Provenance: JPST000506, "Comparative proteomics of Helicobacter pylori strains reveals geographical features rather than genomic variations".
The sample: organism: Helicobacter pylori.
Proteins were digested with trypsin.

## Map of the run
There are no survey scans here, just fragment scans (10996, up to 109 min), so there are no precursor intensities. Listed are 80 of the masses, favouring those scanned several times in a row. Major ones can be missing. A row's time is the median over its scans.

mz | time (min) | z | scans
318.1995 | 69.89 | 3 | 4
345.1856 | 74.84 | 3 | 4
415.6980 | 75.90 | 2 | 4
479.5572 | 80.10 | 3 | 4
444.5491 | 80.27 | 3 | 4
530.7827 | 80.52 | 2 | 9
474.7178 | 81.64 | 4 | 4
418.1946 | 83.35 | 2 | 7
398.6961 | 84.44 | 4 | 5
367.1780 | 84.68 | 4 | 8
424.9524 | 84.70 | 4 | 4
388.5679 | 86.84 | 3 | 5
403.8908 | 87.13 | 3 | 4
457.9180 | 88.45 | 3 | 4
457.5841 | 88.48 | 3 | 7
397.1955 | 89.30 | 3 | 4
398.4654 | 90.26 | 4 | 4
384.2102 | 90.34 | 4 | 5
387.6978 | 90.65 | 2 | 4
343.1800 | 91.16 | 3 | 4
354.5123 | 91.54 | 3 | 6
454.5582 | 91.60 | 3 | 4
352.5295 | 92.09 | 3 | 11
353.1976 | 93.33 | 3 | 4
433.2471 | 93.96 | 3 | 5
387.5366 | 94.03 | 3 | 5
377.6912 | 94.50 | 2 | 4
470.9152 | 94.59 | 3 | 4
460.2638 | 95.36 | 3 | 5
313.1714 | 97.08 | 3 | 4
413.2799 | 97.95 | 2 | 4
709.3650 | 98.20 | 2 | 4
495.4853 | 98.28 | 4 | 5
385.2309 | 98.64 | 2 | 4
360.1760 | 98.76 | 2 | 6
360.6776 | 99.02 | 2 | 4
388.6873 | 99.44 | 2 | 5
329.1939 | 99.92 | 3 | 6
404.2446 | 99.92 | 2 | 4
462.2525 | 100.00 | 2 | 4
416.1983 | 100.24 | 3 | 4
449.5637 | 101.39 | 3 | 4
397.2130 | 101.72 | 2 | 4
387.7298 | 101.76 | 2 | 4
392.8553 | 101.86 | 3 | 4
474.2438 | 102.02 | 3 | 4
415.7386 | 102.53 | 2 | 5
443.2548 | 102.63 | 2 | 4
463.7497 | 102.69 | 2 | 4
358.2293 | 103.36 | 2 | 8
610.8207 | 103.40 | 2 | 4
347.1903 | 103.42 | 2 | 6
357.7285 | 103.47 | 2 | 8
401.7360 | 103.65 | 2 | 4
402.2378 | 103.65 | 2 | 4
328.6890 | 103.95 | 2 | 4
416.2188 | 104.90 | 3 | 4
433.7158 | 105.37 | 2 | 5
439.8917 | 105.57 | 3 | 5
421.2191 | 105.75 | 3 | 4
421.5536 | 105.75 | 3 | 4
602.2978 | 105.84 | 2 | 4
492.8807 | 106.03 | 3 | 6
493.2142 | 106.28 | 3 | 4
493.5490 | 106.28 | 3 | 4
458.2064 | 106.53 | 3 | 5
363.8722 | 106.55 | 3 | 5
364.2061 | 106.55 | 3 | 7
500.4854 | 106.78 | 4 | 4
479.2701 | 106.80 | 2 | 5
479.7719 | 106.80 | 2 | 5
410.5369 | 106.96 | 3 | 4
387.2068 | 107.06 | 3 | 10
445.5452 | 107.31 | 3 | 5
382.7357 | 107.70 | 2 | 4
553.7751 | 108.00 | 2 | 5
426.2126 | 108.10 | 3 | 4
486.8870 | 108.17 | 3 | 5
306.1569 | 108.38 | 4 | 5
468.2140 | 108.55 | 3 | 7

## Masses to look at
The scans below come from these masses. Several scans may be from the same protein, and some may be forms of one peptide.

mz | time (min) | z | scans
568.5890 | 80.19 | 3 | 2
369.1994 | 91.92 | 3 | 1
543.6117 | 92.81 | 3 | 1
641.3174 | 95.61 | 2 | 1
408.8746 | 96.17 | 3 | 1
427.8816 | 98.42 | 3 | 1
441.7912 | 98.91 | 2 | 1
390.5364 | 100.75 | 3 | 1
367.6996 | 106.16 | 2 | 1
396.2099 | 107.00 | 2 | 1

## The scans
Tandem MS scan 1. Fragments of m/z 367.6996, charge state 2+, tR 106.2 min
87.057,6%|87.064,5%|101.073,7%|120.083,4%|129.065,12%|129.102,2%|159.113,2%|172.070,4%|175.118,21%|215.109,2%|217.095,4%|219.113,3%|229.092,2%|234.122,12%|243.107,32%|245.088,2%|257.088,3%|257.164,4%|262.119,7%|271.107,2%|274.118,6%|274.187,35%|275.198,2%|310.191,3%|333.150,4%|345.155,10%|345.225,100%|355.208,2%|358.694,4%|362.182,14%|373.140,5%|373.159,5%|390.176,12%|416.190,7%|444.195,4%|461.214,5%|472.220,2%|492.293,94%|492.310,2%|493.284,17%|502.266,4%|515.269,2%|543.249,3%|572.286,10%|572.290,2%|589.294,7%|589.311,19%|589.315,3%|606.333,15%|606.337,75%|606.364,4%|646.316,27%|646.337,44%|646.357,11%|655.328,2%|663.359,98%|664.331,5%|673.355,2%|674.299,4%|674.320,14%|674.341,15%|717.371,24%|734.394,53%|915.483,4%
Assignments: 101.073 is a(2) | 120.083 is F immonium | 129.065 is b(2) | 175.118 is y(1) | 219.113 is int. FA | 234.122 is int. NF-CO | 243.107 is b(3) | 257.164 is y(2)-NH3 | 262.119 is int. NF | 274.187 is y(2) | 345.225 is y(3) | 358.694 is p-H2O²⁺ | 362.182 is a(4) | 390.176 is b(4) | 444.195 is b(5)-NH3 | 461.214 is b(5) | 492.293 is y(4) | 543.249 is b(6)-NH3 | 589.311 is y(5)-NH3 | 606.337 is y(5) | 646.337 is y(6)-NH3 | 663.359 is y(6) | 734.394 is p
Proposed sequence: AGNFAVR (99%)
From: a variant or close relative of Methyl-accepting chemotaxis protein (F7218_01865, A0A7K1NZI7)

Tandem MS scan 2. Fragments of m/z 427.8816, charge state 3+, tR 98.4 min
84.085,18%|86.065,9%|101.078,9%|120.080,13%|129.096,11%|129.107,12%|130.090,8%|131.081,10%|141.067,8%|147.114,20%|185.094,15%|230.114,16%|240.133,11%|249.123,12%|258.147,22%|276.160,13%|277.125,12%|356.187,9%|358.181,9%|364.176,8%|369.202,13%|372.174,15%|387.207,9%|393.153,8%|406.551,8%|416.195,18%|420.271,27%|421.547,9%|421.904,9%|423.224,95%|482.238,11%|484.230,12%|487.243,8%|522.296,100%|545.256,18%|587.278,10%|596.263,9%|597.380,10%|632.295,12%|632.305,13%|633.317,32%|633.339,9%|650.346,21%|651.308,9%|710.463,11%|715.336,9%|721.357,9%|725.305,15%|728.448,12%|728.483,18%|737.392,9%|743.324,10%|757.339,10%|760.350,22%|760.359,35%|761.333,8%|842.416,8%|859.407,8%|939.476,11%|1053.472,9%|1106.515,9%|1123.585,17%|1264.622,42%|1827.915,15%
Assignments: 120.080 is F immonium | 131.081 is a(1) | 147.114 is y(1) | 258.147 is y(2)-H2O | 276.160 is y(2) | 369.202 is y(6)²⁺ | 372.174 is b(6)-NH3²⁺ | 423.224 is y(3) | 522.296 is y(4) | 545.256 is b(4) | 632.295 is b(5) | 633.317 is y(5)-NH3 | 650.346 is y(5) | 737.392 is y(6) | 743.324 is b(6)-NH3 | 760.350 is b(6) | 859.407 is b(7) | 1106.515 is y(9)-NH3 | 1123.585 is y(9)
Proposed sequence: (+57.02)-TKEESQVFEK (80%)
From: a variant or close relative of Phosphoenolpyruvate synthase (ppsA, P56070), if the peptide is right

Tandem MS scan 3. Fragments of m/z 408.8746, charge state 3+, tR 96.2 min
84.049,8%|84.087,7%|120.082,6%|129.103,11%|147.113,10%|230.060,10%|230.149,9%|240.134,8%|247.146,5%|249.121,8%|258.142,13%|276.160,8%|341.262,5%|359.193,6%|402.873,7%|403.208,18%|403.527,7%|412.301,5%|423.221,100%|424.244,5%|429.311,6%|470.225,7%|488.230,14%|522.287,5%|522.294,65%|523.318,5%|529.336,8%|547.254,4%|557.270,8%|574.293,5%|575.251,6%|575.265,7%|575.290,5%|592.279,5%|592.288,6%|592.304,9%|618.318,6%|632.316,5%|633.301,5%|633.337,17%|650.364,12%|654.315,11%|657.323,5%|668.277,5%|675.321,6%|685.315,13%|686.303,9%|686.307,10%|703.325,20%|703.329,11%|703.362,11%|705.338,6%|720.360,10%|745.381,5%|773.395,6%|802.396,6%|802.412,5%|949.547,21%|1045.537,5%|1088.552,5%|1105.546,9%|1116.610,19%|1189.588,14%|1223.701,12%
Assignments: 120.082 is F immonium | 129.103 is y(1)-H2O | 147.113 is y(1) | 230.149 is b(2) | 247.146 is int. VF | 258.142 is y(2)-H2O | 276.160 is y(2) | 359.193 is b(3) | 402.873 is p-H2O³⁺ | 423.221 is y(3) | 470.225 is b(4)-H2O | 488.230 is b(4) | 522.294 is y(4) | 575.265 is b(5) | 633.337 is y(5)-NH3 | 685.315 is b(6)-H2O | 686.303 is b(6)-NH3 | 703.325 is b(6) | 720.360 is y(6)-NH3 | 802.396 is b(7) | 1105.546 is y(9)-H2O
Proposed sequence: TKEESQVFEK (99%)
From: a variant or close relative of Phosphoenolpyruvate synthase (ppsA, P56070)

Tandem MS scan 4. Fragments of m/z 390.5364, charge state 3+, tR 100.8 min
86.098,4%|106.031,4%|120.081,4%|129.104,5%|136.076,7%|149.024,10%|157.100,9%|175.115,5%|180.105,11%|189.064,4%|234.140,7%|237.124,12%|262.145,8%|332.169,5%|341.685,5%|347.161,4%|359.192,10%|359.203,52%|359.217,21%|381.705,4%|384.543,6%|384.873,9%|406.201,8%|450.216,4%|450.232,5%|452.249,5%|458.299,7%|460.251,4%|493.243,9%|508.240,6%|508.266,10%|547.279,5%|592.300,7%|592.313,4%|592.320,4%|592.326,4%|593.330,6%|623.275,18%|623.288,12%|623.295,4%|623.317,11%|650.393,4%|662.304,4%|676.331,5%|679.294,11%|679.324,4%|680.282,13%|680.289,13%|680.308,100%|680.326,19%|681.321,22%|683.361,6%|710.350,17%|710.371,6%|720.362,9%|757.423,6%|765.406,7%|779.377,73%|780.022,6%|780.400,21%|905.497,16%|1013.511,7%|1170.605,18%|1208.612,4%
Assignments: 136.076 is Y immonium | 180.105 is y(3)²⁺ | 237.124 is a(2) | 347.161 is b(5)-NH3²⁺ | 359.203 is y(3) | 406.201 is b(6)²⁺ | 450.232 is b(3) | 460.251 is y(4) | 547.279 is b(4) | 623.317 is y(5) | 710.350 is b(5) | 720.362 is y(6) | 905.497 is y(7)
Proposed sequence: TYK(+57.02)PYTPSR (55%); (+57.02)-TYKPYTPSR (35%)
From: Large ribosomal subunit protein uL2 (rplB, P56030)

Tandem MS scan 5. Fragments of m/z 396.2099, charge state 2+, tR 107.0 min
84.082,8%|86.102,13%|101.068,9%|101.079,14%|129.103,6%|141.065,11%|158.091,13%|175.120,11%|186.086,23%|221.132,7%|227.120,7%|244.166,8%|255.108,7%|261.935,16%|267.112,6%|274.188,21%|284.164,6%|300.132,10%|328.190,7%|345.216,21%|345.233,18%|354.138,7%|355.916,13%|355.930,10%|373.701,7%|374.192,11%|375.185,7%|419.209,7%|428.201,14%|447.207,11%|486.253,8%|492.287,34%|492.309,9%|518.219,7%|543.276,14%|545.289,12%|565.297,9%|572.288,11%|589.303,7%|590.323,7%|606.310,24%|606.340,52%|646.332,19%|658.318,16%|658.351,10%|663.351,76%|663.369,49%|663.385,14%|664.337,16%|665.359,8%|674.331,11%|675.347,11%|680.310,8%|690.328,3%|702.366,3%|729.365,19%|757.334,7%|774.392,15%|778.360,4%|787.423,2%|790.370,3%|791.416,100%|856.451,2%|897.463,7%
Compared with scan 1, this peptide measures about 57.02 Da heavier. The peaks in common include that scan's y(1), y(2), y(4), y(5) and y(6). Shifted by that mass: that scan's b(2) to 186.086, b(3) to 300.132, b(4) to 447.207.
Assignments: 158.091 is a(2) | 175.120 is y(1) | 186.086 is b(2) | 274.188 is y(2) | 300.132 is b(3) | 447.207 is b(4) | 492.287 is y(4) | 589.303 is y(5)-NH3 | 606.340 is y(5) | 646.332 is y(6)-NH3 | 663.351 is y(6) | 791.416 is p
Proposed sequence: (+57.02)-AGNFAVR (85%)
From: a variant or close relative of Methyl-accepting chemotaxis protein (F7218_01865, A0A7K1NZI7)

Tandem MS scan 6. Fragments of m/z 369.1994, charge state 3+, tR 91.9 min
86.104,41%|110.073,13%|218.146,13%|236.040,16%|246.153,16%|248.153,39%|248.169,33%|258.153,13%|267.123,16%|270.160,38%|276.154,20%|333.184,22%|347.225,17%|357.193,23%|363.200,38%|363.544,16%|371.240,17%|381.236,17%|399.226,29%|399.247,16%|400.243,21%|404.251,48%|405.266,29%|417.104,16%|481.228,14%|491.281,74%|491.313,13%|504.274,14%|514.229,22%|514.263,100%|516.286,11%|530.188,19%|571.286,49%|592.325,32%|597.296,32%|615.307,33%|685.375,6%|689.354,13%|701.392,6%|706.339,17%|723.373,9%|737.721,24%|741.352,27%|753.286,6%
Assignments: 258.153 is a(2) | 347.225 is y(3) | 363.200 is p-H2O³⁺ | 371.240 is a(3) | 404.251 is y(4) | 491.281 is y(5) | 514.263 is b(4) | 592.325 is y(6) | 597.296 is b(5)-H2O | 615.307 is b(5) | 689.354 is y(7)-H2O | 741.352 is b(7)-H2O
Proposed sequence: RELDTSGVTK (90%)
From: Plasminogen-binding protein PgbA (pgbA, O25249)

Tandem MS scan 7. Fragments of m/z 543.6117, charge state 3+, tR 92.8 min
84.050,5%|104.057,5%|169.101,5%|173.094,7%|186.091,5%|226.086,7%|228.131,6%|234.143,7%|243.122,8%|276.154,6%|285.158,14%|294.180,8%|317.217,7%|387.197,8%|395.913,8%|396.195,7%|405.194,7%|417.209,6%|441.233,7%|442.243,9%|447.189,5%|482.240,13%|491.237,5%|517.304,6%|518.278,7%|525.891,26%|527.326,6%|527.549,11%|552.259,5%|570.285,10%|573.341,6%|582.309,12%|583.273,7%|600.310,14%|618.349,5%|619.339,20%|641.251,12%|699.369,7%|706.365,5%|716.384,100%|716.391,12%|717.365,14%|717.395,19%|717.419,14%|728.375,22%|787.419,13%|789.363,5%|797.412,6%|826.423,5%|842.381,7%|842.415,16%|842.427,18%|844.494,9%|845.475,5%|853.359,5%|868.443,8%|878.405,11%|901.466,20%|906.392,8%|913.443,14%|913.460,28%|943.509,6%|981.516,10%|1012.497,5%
Assignments: 276.154 is y(2) | 405.194 is y(3) | 441.233 is int. PTLE | 442.243 is b(4) | 482.240 is b(5)-NH3 | 518.278 is y(4) | 582.309 is b(6)-H2O | 583.273 is b(6)-NH3 | 600.310 is b(6) | 619.339 is y(5) | 699.369 is y(6)-NH3 | 716.384 is y(6) | 728.375 is b(7) | 787.419 is y(7) | 842.415 is b(8) | 901.466 is y(8) | 913.443 is b(9) | 1012.497 is y(9)-NH3
Proposed sequence: KANQGTQNAPTLEEK (99%)
From: Plasminogen-binding protein PgbA (pgbA, O25249)

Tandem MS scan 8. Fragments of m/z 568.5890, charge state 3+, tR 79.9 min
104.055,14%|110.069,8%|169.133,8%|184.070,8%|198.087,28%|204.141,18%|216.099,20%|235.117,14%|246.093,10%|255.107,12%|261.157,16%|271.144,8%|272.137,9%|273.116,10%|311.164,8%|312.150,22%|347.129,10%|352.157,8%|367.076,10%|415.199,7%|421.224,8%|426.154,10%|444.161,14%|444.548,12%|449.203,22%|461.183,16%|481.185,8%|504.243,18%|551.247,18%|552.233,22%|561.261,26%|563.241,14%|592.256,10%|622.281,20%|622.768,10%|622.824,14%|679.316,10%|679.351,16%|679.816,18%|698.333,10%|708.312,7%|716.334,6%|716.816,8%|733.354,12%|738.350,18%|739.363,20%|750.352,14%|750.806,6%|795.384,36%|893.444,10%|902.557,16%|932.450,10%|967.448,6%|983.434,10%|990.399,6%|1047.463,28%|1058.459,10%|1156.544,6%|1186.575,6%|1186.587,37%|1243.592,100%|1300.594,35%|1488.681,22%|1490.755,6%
Assignments: 104.055 is M immonium | 110.069 is H immonium | 198.087 is b(3)-H2O | 216.099 is b(3) | 246.093 is int. MN | 261.157 is y(2) | 444.161 is b(5)-NH3 | 461.183 is b(5) | 504.243 is y(5) | 561.261 is y(6) | 563.241 is b(11)-H2O²⁺ | 592.256 is b(12)-NH3²⁺ | 679.316 is y(13)²⁺ | 698.333 is y(7) | 750.806 is b(16)²⁺ | 795.384 is y(8) | 932.450 is y(9) | 1047.463 is y(10) | 1243.592 is y(12) | 1488.681 is y(14)
Proposed sequence: GSAMNPVDHPHGGGEGK(+57.02) (70%)
From: Large ribosomal subunit protein uL2 (rplB, P56030), if the peptide is right

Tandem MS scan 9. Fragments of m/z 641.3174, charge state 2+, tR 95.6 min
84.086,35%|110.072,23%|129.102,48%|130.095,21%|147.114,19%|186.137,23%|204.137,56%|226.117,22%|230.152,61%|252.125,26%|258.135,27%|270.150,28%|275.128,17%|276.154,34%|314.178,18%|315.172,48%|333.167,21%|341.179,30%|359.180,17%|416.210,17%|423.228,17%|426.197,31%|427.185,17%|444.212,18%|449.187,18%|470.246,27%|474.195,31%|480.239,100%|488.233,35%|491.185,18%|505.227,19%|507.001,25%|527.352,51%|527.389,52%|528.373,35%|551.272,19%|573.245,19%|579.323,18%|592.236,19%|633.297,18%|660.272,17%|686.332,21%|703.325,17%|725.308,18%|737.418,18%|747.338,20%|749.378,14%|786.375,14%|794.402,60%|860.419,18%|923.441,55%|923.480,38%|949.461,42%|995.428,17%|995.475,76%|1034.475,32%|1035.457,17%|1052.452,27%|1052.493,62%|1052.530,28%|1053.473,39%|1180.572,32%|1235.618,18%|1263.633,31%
Compared with scan 3, the neutral mass is about 57.02 Da heavier. Shared peaks include that scan's b(2), b(4), b(6) and y(1). Moved by the same mass: that scan's y(3) to 480.239, y(4) to 579.323.
Assignments: 129.102 is y(1)-H2O | 147.114 is y(1) | 230.152 is b(2) | 315.172 is y(2)-H2O | 341.179 is b(3)-H2O | 480.239 is y(3) | 488.233 is b(4) | 579.323 is y(4) | 703.325 is b(6) | 794.402 is y(6) | 923.441 is y(7) | 949.461 is b(8) | 1034.475 is y(8)-H2O | 1035.457 is y(8)-NH3 | 1052.493 is y(8) | 1180.572 is y(9)
Proposed sequence: TKEESQVFE(+57.02)K (75%)
From: a variant or close relative of Phosphoenolpyruvate synthase (ppsA, P56070), if the peptide is right

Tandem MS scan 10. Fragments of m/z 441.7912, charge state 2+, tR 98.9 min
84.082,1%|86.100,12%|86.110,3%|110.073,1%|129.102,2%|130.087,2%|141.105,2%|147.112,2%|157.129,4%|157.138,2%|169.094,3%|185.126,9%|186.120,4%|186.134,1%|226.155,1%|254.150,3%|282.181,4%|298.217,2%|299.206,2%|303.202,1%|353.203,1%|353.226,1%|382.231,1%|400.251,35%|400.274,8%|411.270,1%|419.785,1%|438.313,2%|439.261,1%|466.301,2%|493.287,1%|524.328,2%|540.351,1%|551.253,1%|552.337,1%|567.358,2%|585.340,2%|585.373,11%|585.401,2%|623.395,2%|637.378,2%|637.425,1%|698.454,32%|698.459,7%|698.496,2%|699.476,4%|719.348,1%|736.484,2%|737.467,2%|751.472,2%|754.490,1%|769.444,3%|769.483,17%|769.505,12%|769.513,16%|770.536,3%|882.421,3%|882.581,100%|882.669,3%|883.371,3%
Assignments: 84.082 is K-NH3 immonium | 129.102 is y(1)-H2O | 130.087 is y(1)-NH3 | 147.112 is y(1) | 185.126 is b(2) | 254.150 is int. PGV | 282.181 is b(5)-NH3²⁺ | 298.217 is b(3) | 303.202 is y(3) | 400.251 is y(4) | 466.301 is b(4)-NH3 | 585.373 is y(5) | 698.454 is y(6) | 736.484 is b(7) | 769.483 is y(7) | 882.581 is p
Proposed sequence: IALK(+57.02)PGVK (90%)
From: Uncharacterized protein (Q9R7I2)

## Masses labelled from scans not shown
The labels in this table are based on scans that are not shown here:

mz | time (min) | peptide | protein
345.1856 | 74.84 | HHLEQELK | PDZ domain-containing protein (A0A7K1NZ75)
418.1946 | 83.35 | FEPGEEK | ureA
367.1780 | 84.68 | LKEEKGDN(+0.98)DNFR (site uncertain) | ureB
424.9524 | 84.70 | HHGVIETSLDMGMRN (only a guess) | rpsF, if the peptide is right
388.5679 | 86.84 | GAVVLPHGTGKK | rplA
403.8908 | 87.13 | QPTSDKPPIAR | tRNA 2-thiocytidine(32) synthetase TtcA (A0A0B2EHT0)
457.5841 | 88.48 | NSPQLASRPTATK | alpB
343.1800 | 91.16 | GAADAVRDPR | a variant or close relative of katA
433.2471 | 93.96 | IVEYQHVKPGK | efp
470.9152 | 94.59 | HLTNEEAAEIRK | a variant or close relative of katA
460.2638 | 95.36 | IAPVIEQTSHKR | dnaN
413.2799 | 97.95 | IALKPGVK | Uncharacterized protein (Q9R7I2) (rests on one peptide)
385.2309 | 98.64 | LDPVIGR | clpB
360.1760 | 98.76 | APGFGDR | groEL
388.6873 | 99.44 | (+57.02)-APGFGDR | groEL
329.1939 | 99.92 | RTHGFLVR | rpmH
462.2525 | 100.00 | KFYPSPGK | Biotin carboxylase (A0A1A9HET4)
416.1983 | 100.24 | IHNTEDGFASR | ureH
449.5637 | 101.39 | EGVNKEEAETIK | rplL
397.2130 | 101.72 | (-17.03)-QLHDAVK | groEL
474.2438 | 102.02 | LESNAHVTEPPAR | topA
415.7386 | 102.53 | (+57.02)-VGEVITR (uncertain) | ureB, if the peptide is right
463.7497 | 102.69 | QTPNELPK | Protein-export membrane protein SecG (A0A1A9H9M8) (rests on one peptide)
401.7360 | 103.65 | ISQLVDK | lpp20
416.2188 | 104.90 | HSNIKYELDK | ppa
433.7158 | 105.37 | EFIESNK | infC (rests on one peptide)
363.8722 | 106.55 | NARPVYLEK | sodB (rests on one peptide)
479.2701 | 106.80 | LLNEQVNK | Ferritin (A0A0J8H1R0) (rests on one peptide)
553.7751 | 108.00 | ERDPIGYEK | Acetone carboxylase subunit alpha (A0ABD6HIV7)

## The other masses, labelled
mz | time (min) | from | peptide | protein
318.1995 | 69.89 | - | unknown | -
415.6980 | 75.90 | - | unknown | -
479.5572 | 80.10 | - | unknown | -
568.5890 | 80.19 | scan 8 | GSAMNPVDHPHGGGEGK(+57.02) (uncertain) | rplB, if the peptide is right
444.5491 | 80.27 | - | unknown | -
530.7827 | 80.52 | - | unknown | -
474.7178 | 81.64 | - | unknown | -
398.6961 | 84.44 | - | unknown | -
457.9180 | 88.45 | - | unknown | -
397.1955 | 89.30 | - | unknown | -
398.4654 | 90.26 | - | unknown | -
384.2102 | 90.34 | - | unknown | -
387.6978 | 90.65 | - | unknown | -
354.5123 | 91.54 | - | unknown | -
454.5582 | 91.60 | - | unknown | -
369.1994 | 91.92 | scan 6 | RELDTSGVTK | pgbA
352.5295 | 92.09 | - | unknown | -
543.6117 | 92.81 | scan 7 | KANQGTQNAPTLEEK | pgbA
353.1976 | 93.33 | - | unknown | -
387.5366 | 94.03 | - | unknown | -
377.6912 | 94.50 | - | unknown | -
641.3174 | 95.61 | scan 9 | TKEESQVFE(+57.02)K (uncertain) | a variant or close relative of ppsA, if the peptide is right
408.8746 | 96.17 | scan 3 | TKEESQVFEK | a variant or close relative of ppsA
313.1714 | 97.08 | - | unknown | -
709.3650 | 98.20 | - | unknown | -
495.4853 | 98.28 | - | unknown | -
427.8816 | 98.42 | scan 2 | (+57.02)-TKEESQVFEK (uncertain) | a variant or close relative of ppsA, if the peptide is right
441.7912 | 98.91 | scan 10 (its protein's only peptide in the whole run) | IALK(+57.02)PGVK | Uncharacterized protein (Q9R7I2) (rests on one peptide)
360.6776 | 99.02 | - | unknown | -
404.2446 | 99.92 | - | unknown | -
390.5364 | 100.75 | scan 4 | TYK(+57.02)PYTPSR (site uncertain) | rplB
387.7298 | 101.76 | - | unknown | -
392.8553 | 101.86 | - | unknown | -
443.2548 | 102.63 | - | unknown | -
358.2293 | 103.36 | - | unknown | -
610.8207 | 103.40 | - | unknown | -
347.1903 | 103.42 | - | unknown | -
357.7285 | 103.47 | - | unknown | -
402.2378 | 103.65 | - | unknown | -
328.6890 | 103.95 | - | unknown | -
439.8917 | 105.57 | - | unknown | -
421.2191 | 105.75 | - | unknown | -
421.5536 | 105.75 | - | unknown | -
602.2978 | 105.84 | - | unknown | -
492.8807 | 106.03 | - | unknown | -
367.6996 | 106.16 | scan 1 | AGNFAVR | a variant or close relative of Methyl-accepting chemotaxis protein (A0A7K1NZI7)
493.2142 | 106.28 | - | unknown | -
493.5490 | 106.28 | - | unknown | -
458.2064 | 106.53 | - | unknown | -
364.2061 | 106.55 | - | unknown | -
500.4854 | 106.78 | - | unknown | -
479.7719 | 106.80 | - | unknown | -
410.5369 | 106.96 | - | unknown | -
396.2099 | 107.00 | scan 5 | (+57.02)-AGNFAVR | a variant or close relative of Methyl-accepting chemotaxis protein (A0A7K1NZI7)
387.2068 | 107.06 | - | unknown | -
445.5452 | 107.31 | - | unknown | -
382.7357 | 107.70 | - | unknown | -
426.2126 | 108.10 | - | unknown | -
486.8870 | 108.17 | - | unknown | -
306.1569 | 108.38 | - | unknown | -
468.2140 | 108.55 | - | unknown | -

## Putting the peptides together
- Scans 6 and 7: 2 peptides of Plasminogen-binding protein PgbA (pgbA, O25249). These scans cover residues 191-200 and 273-287 of its 452 residues.